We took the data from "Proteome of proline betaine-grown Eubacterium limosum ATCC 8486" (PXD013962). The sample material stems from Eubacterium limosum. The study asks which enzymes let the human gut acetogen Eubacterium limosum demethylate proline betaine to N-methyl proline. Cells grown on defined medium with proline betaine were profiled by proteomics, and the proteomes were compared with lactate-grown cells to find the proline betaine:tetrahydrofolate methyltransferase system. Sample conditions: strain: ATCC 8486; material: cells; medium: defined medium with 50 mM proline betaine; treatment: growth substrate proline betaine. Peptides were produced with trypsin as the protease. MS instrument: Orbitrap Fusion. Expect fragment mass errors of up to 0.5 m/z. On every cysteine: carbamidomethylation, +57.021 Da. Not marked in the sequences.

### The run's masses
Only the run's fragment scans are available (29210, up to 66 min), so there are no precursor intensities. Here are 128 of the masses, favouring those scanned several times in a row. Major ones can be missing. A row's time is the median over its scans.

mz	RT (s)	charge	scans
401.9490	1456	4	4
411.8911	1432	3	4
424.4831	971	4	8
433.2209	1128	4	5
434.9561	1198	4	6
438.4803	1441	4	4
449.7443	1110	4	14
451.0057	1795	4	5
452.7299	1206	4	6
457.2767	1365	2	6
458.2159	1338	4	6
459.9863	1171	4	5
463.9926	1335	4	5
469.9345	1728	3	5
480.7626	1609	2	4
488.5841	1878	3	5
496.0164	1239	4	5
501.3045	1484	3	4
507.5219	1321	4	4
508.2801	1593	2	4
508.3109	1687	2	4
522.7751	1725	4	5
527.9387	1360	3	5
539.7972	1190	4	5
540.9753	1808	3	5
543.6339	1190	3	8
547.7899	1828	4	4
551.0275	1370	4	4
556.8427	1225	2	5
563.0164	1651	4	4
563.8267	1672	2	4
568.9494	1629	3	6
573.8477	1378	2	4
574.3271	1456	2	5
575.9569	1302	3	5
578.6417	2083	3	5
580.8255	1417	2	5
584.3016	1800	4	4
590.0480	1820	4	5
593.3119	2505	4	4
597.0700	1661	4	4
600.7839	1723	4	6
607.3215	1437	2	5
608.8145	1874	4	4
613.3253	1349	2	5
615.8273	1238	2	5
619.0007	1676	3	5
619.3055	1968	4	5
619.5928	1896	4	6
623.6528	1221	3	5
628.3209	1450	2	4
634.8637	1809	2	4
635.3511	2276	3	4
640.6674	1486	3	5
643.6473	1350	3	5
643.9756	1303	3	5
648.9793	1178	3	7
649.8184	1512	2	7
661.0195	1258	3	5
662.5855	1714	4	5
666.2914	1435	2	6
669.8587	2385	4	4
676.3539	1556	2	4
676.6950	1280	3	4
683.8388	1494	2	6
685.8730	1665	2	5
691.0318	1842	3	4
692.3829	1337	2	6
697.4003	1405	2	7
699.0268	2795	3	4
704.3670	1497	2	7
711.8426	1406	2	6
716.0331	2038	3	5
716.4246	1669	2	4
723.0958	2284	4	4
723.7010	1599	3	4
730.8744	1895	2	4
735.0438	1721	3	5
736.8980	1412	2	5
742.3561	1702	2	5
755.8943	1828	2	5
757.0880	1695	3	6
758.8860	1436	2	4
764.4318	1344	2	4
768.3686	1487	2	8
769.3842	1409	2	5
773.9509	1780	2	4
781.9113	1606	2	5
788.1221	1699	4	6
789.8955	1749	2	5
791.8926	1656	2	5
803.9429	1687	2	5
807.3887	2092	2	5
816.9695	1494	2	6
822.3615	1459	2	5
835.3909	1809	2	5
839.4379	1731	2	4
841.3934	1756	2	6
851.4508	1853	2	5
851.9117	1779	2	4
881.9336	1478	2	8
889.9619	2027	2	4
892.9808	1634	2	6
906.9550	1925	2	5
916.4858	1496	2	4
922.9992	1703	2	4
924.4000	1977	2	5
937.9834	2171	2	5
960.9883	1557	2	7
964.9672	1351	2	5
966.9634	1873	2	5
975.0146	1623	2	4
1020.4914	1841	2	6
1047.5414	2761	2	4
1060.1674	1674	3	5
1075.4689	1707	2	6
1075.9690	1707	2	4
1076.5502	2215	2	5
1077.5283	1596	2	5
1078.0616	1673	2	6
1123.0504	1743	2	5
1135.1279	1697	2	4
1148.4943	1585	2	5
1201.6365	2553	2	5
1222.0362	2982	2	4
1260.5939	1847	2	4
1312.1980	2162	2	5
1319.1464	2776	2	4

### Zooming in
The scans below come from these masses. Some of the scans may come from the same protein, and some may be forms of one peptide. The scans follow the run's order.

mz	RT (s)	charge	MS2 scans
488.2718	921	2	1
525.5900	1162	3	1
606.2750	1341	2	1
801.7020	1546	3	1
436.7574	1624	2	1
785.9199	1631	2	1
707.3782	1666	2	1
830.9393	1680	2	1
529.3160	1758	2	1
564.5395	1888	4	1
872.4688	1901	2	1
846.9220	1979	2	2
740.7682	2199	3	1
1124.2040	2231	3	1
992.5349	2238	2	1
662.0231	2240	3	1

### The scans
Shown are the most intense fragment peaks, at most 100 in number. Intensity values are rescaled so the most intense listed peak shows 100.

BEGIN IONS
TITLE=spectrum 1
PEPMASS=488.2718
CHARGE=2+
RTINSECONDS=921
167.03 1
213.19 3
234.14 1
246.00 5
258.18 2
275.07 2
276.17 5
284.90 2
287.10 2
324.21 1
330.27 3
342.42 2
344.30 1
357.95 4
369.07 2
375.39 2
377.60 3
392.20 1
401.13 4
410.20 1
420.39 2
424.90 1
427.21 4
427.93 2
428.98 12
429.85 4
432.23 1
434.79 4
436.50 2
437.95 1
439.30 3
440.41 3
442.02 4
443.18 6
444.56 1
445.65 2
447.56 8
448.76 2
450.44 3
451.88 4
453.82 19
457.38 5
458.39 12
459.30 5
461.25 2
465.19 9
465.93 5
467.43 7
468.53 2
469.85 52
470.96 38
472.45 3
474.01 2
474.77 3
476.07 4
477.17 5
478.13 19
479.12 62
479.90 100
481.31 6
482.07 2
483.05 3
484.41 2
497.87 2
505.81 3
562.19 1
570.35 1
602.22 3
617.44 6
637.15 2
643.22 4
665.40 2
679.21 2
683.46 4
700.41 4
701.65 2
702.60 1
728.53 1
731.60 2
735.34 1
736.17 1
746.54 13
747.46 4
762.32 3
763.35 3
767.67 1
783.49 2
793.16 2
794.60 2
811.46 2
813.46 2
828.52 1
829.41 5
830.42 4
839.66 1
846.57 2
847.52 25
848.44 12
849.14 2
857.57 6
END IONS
ID: KTEELVEK
Confidence: 70%
Identified fragments: 479.12 = precursor-H2O++, 847.52 = y7+, 746.54 = y6+, 848.44 = y7+ isotope, 617.44 = y5+, 276.17 = y2+, 683.46 = b6-NH3+, 700.41 = b6+, 747.46 = y6+ isotope, 213.19 = b2-NH3+, 258.18 = y2-H2O+, 375.39 = y3+

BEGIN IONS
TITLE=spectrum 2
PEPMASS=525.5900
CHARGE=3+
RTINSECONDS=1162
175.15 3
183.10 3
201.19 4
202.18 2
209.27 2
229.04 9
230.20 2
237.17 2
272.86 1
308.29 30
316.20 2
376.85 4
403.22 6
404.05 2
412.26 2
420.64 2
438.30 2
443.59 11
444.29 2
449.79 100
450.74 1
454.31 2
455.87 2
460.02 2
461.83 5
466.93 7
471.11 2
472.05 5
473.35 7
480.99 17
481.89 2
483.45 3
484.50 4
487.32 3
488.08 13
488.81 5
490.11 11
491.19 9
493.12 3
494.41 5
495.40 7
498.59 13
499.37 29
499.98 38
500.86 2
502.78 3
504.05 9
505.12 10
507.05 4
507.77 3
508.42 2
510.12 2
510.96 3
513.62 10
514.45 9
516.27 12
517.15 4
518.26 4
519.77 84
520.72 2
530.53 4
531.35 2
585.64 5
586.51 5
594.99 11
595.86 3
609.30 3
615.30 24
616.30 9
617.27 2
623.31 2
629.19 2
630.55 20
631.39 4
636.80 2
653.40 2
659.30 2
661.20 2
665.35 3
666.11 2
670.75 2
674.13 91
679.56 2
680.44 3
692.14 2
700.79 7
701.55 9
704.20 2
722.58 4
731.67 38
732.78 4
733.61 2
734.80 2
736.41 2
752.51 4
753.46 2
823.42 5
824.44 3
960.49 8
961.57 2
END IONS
ID: LDSAEHVAHPDIDR
Confidence: 99%
Identified fragments: 449.79 = y12+++, 674.13 = y12++, 519.77 = precursor-H2O+++, 731.67 = y13++, 308.29 = y5++ or y8+++, 615.30 = y5+, 630.55 = y11++, 480.99 = b9++, 488.08 = y13+++, 516.27 = b5+, 594.99 = y10++, 229.04 = b2+, 616.30 = y5+ isotope, 960.49 = b9+, 518.26 = y4+, 517.15 = b5+ isotope, 201.19 = a2+, 175.15 = y1+, 653.40 = b6+, 961.57 = b9+ isotope

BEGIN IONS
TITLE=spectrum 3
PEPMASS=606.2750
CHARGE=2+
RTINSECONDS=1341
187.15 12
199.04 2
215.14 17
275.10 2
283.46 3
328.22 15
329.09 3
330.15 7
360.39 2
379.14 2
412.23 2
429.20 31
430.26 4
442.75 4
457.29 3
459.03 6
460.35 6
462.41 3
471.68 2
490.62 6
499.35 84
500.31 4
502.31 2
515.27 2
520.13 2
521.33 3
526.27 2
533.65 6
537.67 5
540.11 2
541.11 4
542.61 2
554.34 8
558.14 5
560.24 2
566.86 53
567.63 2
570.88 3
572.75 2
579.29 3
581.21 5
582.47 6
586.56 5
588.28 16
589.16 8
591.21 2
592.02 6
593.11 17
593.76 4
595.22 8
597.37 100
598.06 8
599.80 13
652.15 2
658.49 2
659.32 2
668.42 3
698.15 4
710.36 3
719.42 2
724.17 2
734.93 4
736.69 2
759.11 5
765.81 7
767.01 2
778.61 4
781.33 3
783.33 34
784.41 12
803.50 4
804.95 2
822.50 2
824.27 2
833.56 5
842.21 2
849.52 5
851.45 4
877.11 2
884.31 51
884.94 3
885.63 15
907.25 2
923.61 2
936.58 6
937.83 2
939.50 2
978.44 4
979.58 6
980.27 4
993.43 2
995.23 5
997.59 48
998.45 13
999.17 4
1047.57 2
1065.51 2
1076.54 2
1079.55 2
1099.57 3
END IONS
ID: DVLTN(deam)NYDEK
Confidence: 60%
Lower-ranked matches: DVLTNN(deam)YDEK, 40%
Identified fragments (first sequence): 597.37 = precursor-H2O++, 499.35 = y8++, 884.31 = y7+, 997.59 = y8+, 783.33 = y6+, 429.20 = b4+, 215.14 = b2+, 328.22 = b3+, 998.45 = y8+ isotope, 784.41 = y6+ isotope, 187.15 = a2+, 554.34 = y4+, 936.58 = b8+, 803.50 = b7-H2O+, 430.26 = b4+ isotope, 668.42 = y5+

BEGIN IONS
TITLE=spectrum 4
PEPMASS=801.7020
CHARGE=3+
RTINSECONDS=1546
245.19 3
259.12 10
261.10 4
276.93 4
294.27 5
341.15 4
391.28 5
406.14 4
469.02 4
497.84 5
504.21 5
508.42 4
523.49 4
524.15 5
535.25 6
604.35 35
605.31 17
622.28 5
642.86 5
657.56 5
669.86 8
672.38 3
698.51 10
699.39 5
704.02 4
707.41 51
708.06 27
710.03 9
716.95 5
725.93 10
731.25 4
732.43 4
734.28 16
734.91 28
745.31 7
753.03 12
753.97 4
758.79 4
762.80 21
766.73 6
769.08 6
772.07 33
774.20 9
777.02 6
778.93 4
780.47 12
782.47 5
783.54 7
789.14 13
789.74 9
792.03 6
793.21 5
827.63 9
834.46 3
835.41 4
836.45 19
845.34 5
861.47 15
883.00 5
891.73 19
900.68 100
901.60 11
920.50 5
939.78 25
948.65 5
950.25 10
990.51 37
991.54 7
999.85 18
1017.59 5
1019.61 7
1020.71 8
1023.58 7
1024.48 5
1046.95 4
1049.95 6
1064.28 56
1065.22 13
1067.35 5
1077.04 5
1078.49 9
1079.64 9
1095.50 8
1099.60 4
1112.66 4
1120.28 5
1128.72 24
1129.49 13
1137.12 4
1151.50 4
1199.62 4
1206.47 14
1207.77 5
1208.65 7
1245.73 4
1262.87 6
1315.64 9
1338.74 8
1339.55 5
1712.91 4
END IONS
ID: TLTPISEEKDEAVEEQPTEEE
Confidence: 99%
Identified fragments: 900.68 = b16++, 1064.28 = b19++, 707.41 = b13++, 990.51 = y8+, 604.35 = y5+, 772.07 = b14++, 939.78 = y16++, 1128.72 = b20++, 836.45 = b15++, 891.73 = b16-H2O++, 999.85 = b18++ or b9+, 605.31 = y5+ isotope, 861.47 = y7+, 698.51 = b13-H2O++, 259.12 = y2-H2O+, 827.63 = b15-H2O++, 991.54 = y8+ isotope, 406.14 = y3+, 732.43 = y6+, 508.42 = b5-H2O+

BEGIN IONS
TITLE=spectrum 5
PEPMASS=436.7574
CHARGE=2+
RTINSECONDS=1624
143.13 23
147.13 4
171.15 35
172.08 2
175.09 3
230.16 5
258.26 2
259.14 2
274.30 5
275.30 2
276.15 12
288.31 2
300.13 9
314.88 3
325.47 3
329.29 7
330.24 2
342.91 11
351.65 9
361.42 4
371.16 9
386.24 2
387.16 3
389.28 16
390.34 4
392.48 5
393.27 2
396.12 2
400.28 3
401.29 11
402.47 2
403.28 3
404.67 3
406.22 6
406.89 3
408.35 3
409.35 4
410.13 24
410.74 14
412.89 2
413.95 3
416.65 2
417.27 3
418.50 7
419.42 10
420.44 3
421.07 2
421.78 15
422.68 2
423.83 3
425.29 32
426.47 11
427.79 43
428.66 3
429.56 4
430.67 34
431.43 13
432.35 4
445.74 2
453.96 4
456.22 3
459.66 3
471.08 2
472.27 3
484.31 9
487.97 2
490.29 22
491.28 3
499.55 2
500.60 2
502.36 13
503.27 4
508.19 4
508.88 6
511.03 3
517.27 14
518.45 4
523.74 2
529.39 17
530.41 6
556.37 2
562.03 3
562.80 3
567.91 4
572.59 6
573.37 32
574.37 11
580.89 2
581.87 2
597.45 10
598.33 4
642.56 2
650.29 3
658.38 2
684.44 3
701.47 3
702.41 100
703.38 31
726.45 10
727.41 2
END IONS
ID: GLEAILEK
Confidence: 99%
Identified fragments: 702.41 = y6+, 427.79 = precursor-H2O++, 171.15 = b2+, 573.37 = y5+, 703.38 = y6+ isotope, 143.13 = a2+, 389.28 = y3+, 502.36 = y4+, 276.15 = y2+, 574.37 = y5+ isotope, 342.91 = y6-H2O++, 726.45 = b7+, 597.45 = b6+, 484.31 = b5+, 300.13 = b3+, 351.65 = y6++, 371.16 = b4+, 503.27 = y4+ isotope, 147.13 = y1+, 390.34 = y3+ isotope, 598.33 = b6+ isotope, 684.44 = y6-H2O+, 556.37 = y5-NH3+, 727.41 = b7+ isotope

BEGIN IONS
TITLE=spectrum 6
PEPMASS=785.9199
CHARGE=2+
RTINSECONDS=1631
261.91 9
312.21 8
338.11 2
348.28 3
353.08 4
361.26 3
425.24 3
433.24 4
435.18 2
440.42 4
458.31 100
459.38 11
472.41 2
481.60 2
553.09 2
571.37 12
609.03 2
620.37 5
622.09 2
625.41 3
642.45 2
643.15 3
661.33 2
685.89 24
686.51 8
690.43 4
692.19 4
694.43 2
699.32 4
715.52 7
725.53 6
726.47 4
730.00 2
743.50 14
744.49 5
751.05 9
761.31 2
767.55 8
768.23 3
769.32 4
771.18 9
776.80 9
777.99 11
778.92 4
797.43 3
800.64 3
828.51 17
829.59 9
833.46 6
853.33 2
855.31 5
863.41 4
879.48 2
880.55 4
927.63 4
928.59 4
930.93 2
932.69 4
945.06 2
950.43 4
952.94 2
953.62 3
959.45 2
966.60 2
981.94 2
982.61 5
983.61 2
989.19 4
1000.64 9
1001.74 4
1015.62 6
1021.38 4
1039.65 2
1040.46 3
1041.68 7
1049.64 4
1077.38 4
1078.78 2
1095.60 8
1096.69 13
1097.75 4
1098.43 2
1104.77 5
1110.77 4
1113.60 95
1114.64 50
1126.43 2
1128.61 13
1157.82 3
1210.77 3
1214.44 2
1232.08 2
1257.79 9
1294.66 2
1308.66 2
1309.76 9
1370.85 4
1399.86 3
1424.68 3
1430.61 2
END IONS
ID: SIIESNVEQIPVDK
Confidence: 99%
Identified fragments: 458.31 = y4+, 1113.60 = b10+, 1114.64 = b10+ isotope, 685.89 = y12++, 828.51 = y7+, 743.50 = b7+, 1128.61 = y10+, 1096.69 = b10-NH3+, 571.37 = y5+, 459.38 = y4+ isotope, 776.80 = precursor-H2O++, 829.59 = y7+ isotope, 1309.76 = b12+, 1000.64 = b9+, 1257.79 = y11+, 1095.60 = b10-H2O+, 1041.68 = y9+, 725.53 = b7-H2O+, 744.49 = b7+ isotope, 982.61 = b9-H2O+, 1097.75 = b10-NH3+ isotope, 1001.74 = b9+ isotope, 927.63 = y8+, 1370.85 = y12+, 1210.77 = b11+, 361.26 = y3+, 425.24 = b4-H2O+

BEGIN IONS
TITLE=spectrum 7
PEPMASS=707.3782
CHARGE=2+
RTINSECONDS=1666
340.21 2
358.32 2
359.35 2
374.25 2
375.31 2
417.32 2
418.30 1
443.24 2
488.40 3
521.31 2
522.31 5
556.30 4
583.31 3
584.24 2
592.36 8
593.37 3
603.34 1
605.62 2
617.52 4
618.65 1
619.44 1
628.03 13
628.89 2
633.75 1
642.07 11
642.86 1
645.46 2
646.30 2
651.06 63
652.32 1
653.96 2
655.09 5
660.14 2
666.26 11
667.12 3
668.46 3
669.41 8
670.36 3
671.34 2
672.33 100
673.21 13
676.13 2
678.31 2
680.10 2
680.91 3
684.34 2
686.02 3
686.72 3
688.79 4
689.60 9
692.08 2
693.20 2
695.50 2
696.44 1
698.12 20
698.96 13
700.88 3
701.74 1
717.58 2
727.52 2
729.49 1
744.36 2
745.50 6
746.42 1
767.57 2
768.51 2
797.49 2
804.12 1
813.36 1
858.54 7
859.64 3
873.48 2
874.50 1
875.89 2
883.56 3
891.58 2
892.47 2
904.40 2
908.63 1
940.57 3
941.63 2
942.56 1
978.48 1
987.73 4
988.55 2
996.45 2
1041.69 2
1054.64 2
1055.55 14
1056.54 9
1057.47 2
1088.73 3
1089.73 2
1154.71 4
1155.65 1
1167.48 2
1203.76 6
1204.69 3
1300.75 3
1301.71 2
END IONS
ID: IPDTELQEEVLK
Confidence: 99%
Identified fragments: 651.06 = y11++, 698.12 = precursor-H2O++, 1055.55 = b9+, 642.07 = y11-H2O++, 1056.54 = b9+ isotope, 669.41 = b6+, 858.54 = y7+, 745.50 = y6+, 1203.76 = y10+, 617.52 = y5+, 1154.71 = b10+, 987.73 = y8+, 556.30 = b5+, 488.40 = y4+, 1088.73 = y9+, 1204.69 = y10+ isotope, 1300.75 = y11+, 670.36 = b6+ isotope, 859.64 = y7+ isotope, 1089.73 = y9+ isotope, 988.55 = y8+ isotope, 1301.71 = y11+ isotope, 1155.65 = b10+ isotope, 618.65 = y5+ isotope, 746.42 = y6+ isotope

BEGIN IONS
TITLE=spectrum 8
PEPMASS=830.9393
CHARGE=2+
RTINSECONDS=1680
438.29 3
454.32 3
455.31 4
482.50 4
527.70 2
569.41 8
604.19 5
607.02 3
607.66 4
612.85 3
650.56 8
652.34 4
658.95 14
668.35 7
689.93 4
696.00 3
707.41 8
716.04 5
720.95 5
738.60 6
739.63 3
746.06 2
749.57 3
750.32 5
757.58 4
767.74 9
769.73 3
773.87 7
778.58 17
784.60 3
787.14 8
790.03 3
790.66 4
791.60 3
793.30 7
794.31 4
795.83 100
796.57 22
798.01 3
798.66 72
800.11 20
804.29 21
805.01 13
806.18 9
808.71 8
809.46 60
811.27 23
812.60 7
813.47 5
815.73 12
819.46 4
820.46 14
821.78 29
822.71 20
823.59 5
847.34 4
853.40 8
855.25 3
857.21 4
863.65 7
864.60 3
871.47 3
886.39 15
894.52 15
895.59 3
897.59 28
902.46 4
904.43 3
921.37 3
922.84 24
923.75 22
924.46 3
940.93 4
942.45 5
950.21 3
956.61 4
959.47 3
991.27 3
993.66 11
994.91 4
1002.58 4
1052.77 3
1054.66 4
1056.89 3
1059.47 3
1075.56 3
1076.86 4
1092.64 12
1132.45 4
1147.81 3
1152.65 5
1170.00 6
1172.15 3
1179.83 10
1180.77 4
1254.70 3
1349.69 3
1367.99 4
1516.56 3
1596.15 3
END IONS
ID: MVNHSVALSDTLVFK
Confidence: 99%
Identified fragments: 809.46 = y7+, 922.84 = y8+, 658.95 = y12++, 1092.64 = y10+, 993.66 = y9+, 1179.83 = y11+, 569.41 = b5+, 668.35 = b6+, 1367.99 = b13+, 1054.66 = b10+, 1180.77 = y11+ isotope, 482.50 = b4+, 607.66 = y5+, 454.32 = a4+

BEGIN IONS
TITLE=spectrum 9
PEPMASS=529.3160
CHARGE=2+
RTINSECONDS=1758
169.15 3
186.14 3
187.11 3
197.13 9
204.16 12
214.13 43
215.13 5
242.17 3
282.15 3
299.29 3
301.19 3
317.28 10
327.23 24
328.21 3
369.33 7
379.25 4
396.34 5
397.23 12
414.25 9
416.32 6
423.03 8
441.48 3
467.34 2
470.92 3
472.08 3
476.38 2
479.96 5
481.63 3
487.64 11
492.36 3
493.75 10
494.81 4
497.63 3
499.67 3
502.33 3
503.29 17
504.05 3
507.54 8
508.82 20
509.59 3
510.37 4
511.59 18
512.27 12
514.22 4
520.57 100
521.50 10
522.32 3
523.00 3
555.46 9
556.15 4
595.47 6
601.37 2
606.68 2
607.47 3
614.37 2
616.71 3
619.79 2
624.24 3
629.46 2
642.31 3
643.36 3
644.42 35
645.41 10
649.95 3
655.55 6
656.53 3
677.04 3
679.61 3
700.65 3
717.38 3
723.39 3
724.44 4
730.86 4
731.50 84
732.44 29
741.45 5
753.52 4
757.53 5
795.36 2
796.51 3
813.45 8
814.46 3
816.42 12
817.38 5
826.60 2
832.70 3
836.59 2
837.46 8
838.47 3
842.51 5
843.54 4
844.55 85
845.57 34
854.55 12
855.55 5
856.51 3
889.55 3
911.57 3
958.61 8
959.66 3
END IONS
ID: VNLSLDVIGK
Confidence: 99%
Identified fragments: 520.57 = precursor-H2O++, 844.55 = y8+, 731.50 = y7+, 214.13 = b2+, 644.42 = y6+, 845.57 = y8+ isotope, 732.44 = y7+ isotope, 327.23 = b3+, 854.55 = b8+, 204.16 = y2+, 397.23 = b4-NH3+, 317.28 = y3+, 645.41 = y6+ isotope, 414.25 = b4+, 197.13 = b2-NH3+, 423.03 = y8++, 837.46 = b8-NH3+, 958.61 = y9+, 416.32 = y4+, 855.55 = b8+ isotope, 396.34 = b4-H2O+, 741.45 = b7+, 510.37 = b5-NH3+, 724.44 = b7-NH3+, 838.47 = b8-NH3+ isotope, 187.11 = y2-NH3+, 959.66 = y9+ isotope, 911.57 = b9+, 642.31 = b6+, 723.39 = b7-H2O+, 836.59 = b8-H2O+

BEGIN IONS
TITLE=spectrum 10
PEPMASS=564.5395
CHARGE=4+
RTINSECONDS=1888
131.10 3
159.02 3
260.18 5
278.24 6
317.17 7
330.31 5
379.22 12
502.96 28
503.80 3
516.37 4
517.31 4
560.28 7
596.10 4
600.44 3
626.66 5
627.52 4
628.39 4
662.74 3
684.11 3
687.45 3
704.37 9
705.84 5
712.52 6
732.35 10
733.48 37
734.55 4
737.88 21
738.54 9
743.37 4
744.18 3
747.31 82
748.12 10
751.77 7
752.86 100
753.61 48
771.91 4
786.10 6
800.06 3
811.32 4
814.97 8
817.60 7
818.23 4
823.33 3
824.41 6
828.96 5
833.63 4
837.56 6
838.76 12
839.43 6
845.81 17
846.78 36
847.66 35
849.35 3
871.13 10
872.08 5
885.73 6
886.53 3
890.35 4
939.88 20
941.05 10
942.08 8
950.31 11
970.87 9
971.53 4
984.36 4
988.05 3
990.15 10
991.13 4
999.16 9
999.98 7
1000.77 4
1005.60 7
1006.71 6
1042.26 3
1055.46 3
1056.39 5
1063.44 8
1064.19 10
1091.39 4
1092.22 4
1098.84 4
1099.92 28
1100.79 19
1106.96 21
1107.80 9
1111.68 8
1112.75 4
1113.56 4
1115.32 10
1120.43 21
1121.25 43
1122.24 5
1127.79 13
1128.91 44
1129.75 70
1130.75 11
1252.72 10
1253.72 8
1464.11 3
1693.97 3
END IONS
ID: unknown

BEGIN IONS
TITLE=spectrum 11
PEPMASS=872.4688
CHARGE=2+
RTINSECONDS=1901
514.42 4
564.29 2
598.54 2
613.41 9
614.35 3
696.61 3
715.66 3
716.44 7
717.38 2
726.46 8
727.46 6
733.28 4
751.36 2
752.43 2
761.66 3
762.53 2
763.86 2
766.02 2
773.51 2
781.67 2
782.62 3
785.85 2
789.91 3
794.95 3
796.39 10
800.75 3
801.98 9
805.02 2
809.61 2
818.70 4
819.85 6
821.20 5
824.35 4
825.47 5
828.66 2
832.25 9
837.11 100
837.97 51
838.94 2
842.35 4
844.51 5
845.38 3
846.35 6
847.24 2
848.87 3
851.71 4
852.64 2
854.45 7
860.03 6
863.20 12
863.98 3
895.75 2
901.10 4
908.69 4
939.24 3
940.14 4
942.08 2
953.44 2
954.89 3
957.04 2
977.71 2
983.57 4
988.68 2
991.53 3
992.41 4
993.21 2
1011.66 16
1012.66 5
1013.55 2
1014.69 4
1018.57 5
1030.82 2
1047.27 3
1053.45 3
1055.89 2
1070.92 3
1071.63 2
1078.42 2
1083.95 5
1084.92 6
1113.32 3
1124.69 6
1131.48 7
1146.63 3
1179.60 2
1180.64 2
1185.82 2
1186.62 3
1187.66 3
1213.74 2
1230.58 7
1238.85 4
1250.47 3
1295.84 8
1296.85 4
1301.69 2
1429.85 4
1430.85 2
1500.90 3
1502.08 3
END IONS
ID: GYEVGNIDAVIVAQAPK
Confidence: 99%
Identified fragments: 1011.66 = y10+, 863.20 = precursor-H2O++, 613.41 = y6+, 726.46 = y7+, 1295.84 = y13+, 716.44 = b7-NH3+, 1131.48 = b11+, 1230.58 = b12+, 1124.69 = y11+, 1018.57 = b10+, 1012.66 = y10+ isotope, 825.47 = y8+, 1429.85 = b14+, 733.28 = b7+, 1296.85 = y13+ isotope, 514.42 = y5+, 1502.08 = b15+ isotope, 1500.90 = b15+, 614.35 = y6+ isotope, 1301.69 = b13+, 1430.85 = b14+ isotope, 717.38 = b7-NH3+ isotope

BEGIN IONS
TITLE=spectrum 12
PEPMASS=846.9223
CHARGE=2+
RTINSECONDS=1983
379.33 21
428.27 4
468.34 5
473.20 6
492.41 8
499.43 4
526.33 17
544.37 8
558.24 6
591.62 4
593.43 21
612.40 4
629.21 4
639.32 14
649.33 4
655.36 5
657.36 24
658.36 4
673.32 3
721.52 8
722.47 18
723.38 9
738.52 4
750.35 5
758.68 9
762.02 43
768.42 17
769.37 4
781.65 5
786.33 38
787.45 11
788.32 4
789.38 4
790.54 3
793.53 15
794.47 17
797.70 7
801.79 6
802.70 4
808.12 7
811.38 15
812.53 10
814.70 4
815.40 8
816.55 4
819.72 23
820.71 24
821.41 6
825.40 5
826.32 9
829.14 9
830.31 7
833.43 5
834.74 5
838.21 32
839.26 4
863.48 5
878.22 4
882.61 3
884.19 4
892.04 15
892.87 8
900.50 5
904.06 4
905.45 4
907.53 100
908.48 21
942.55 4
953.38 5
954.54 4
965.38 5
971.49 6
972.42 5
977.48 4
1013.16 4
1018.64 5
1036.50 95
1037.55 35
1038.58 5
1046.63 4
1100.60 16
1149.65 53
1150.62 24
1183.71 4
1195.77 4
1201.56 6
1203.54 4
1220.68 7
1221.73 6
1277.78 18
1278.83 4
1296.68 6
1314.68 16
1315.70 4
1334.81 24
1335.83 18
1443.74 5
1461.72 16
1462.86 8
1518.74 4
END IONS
ID: VAGMGGAIEGGAETLFGR
Confidence: 99%
Identified fragments: 907.53 = y9+, 1036.50 = y10+, 1149.65 = y11+, 762.02 = y16++, 786.33 = b9+, 1037.55 = y10+ isotope, 838.21 = precursor-H2O++, 1334.81 = y14+, 1150.62 = y11+ isotope, 657.36 = b8+, 593.43 = y5+, 908.48 = y9+ isotope, 379.33 = y3+, 1335.83 = y14+ isotope, 1277.78 = y13+, 722.47 = y6+, 526.33 = b7-H2O+, 768.42 = b9-H2O+, 1314.68 = b15+, 1461.72 = b16+, 1100.60 = b13+, 793.53 = y7+, 639.32 = b8-H2O+ or y13++, 787.45 = b9+ isotope, 723.38 = y6+ isotope, 1462.86 = b16+ isotope, 544.37 = b7+, 492.41 = y4+, 1220.68 = y12+, 1201.56 = b14+, 1296.68 = b15-H2O+, 1221.73 = y12+ isotope, 971.49 = b12+, 473.20 = b6+, 1018.64 = y10-H2O+, 825.40 = b10-H2O+, 833.43 = y8-NH3+, 900.50 = b11+, 1443.74 = b16-H2O+, 972.42 = b12+ isotope, 1518.74 = b17+, 769.37 = b9-H2O+ isotope, 1278.83 = y13+ isotope, 1315.70 = b15+ isotope, 658.36 = b8+ isotope

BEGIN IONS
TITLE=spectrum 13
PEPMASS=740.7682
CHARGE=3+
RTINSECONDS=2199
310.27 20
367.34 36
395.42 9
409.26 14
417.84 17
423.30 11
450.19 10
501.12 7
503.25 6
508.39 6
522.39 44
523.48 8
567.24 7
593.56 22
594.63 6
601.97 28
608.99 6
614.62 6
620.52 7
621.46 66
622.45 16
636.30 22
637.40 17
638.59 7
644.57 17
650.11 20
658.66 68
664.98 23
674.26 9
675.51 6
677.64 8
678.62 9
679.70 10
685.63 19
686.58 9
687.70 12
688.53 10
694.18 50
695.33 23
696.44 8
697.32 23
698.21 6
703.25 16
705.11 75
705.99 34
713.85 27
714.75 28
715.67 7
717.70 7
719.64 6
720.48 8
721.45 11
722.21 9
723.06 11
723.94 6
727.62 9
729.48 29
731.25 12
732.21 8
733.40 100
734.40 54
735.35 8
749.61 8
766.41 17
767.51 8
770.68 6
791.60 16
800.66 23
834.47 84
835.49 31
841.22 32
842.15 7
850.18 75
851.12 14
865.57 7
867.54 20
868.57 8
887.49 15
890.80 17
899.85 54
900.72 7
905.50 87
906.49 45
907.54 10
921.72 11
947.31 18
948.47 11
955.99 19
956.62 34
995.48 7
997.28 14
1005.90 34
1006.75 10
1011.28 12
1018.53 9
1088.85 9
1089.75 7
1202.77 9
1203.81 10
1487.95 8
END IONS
ID: LPVLVVKPEINIATPWAFGR
Confidence: 50%
Lower-ranked matches: LPVLVVKPQIDIATPWAFGR, 50%
Identified fragments (first sequence): 733.40 = y6+, 905.50 = y8+, 834.47 = y7+, 850.18 = y15++, 658.66 = b12++, 621.46 = b6+, 734.40 = y6+ isotope, 899.85 = y16++, 694.18 = b13++, 906.49 = y8+ isotope, 522.39 = b5+, 367.34 = y6++, 1005.90 = y18++, 835.49 = y7+ isotope, 601.97 = b11++, 800.66 = y14++, 636.30 = y5+, 310.27 = b3+, 955.99 = y17++, 417.84 = y7++, 791.60 = y14-H2O++, 622.45 = b6+ isotope, 887.49 = y8-H2O+, 423.30 = b4+, 921.72 = b17++, 450.19 = y4+, 1018.53 = y9+, 1088.85 = b10+, 1202.77 = b11+, 749.61 = b7+, 1487.95 = b14+, 523.48 = b5+ isotope, 1089.75 = b10+ isotope

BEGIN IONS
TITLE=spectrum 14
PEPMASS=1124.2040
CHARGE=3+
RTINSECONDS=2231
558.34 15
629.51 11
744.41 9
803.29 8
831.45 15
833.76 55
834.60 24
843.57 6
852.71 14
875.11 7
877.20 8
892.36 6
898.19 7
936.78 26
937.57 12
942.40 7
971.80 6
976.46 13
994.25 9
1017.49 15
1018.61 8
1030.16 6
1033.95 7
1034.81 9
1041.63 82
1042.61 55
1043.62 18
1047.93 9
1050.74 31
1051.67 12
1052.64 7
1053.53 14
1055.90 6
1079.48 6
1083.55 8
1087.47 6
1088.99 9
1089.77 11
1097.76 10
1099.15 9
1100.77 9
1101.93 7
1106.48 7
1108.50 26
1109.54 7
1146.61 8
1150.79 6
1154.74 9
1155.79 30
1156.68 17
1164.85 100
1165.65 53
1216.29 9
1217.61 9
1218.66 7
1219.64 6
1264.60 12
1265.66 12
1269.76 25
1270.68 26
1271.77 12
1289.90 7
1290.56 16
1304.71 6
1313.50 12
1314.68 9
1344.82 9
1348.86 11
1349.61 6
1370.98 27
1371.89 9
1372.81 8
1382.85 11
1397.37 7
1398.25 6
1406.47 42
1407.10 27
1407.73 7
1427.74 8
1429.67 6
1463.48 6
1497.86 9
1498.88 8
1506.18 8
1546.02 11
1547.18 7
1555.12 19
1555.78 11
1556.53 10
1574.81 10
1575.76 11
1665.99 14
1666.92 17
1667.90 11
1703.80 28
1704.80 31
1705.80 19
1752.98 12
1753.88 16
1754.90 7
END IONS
ID: not identified

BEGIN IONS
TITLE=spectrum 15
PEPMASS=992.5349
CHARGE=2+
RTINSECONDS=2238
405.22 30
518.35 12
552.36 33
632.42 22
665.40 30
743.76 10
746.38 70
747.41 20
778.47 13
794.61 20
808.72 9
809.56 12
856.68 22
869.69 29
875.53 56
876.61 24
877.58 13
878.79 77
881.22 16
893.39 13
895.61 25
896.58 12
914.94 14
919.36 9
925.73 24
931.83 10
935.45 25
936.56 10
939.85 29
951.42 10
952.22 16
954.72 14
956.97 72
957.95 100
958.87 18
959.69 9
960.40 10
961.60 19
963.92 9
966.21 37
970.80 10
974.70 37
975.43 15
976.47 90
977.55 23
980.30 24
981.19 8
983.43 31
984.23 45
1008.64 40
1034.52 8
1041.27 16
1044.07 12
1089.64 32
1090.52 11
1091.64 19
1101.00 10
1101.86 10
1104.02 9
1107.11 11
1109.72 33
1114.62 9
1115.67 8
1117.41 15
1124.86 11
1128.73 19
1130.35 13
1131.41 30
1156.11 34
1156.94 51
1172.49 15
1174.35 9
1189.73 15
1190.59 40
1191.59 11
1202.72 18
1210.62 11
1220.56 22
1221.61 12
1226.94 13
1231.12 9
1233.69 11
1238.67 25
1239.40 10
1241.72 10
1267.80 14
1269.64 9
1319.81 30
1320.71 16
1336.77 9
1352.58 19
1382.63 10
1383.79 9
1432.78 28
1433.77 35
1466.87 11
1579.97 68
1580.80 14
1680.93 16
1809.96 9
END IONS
ID: LDPLIIETLTENNLTER
Confidence: 99%
Identified fragments: 976.47 = y8+, 878.79 = y15++, 746.38 = y6+, 1579.97 = b14+, 875.53 = y7+, 1008.64 = b9+, 1190.59 = y10+, 1109.72 = b10+, 552.36 = b5+, 1089.64 = y9+, 983.43 = precursor-H2O++, 405.22 = y3+, 1319.81 = y11+, 665.40 = b6+, 1432.78 = y12+, 895.61 = b8+, 1238.67 = b11+, 876.61 = y7+ isotope, 977.55 = y8+ isotope, 632.42 = y5+, 794.61 = b7+, 747.41 = y6+ isotope, 1091.64 = b10-H2O+, 1680.93 = b15+, 1320.71 = y11+ isotope, 1580.80 = b14+ isotope, 518.35 = y4+, 896.58 = b8+ isotope, 1191.59 = y10+ isotope, 1090.52 = y9+ isotope, 1466.87 = b13+, 1809.96 = b16+

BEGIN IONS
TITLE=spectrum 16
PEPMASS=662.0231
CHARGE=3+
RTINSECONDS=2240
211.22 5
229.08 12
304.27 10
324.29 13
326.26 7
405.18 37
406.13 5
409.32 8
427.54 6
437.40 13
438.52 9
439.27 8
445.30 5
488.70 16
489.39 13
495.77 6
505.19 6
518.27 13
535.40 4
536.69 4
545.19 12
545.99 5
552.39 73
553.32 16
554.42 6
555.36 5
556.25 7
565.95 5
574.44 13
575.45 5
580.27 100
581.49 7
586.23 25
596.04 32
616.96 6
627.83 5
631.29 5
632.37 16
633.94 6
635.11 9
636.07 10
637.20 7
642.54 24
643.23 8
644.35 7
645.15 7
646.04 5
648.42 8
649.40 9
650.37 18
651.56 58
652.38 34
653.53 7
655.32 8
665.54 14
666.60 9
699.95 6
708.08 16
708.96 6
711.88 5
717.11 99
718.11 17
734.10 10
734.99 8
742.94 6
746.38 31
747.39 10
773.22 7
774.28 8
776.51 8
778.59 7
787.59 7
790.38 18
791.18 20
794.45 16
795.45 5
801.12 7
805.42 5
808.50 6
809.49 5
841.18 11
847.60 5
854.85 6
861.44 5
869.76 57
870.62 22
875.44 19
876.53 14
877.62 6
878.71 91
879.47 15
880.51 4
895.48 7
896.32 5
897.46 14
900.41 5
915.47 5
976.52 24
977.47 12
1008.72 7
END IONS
The same neutral mass as scan 15, in a different charge state and at about the same time. Shared peaks include that scan's b9+, y3+, y4+, y5+, y6+, y7+, y8+ and y15++.
ID: LDPLIIETLTENNLTER
Confidence: 99%
Identified fragments: 717.11 = y12++, 878.71 = y15++, 552.39 = b5+, 405.18 = y3+, 596.04 = y10++, 746.38 = y6+, 976.52 = y8+, 875.44 = y7+, 790.38 = b14++, 794.45 = b7+, 488.70 = y8++, 632.37 = y5+, 553.32 = b5+ isotope, 665.54 = b6+, 518.27 = y4+, 229.08 = b2+, 545.19 = y9++, 977.47 = y8+ isotope, 841.18 = b15++, 304.27 = y2+, 734.10 = b13++, 747.39 = y6+ isotope, 439.27 = b4+, 776.51 = b7-H2O+, 895.48 = b8+, 1008.72 = b9+, 326.26 = b3+, 406.13 = y3+ isotope, 896.32 = b8+ isotope, 795.45 = b7+ isotope

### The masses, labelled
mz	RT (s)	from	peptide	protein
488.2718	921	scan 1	KTEELVEK (uncertain)	Nucleoid occlusion protein (A0AAC9QS87), if the peptide is right
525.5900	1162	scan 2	LDSAEHVAHPDIDR	ispE
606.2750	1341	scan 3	DVLTN(deam)NYDEK (site uncertain)	Nucleoid occlusion protein (A0AAC9QS87)
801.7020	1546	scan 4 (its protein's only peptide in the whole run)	TLTPISEEKDEAVEEQPTEEE	Biotin--acetyl-CoA-carboxylase ligase (A0AAC9QSV8) (rests on one peptide)
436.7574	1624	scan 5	GLEAILEK	secG
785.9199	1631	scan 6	SIIESNVEQIPVDK	Nucleoid occlusion protein (A0AAC9QS87)
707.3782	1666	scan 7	IPDTELQEEVLK	Nucleoid occlusion protein (A0AAC9QS87)
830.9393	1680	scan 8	MVNHSVALSDTLVFK	ispE
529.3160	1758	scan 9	VNLSLDVIGK	ispE
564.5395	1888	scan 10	no label	-
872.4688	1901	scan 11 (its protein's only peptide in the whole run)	GYEVGNIDAVIVAQAPK	ispF (rests on one peptide)
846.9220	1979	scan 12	VAGMGGAIEGGAETLFGR	secG
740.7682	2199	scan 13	LPVLVVKPEINIATPWAFGR (uncertain)	ispE, if the peptide is right
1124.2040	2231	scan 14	no label	-
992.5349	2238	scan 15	LDPLIIETLTENNLTER	Nucleoid occlusion protein (A0AAC9QS87)
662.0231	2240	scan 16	LDPLIIETLTENNLTER	Nucleoid occlusion protein (A0AAC9QS87)

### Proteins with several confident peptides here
- Scans 2, 8 and 9: 3 peptides of 4-diphosphocytidyl-2-C-methyl-D-erythritol kinase (ispE, A0AAC9QSZ5). These scans cover residues 12-21, 31-45 and 184-197 of its 283 residues. Scan 13 may belong here too.
- Scans 3, 6, 7, 15 and 16: 4 peptides of Nucleoid occlusion protein (B2M23_03140, A0AAC9QS87). These scans cover residues 3-16, 148-164, 172-183 and 205-214 of its 269 residues. Scan 1 may belong here too.
- Scans 5 and 12: 2 peptides of Protein-export membrane protein SecG (secG, A0A0U3FEV5). These scans cover residues 27-44 and 49-56 of its 76 residues.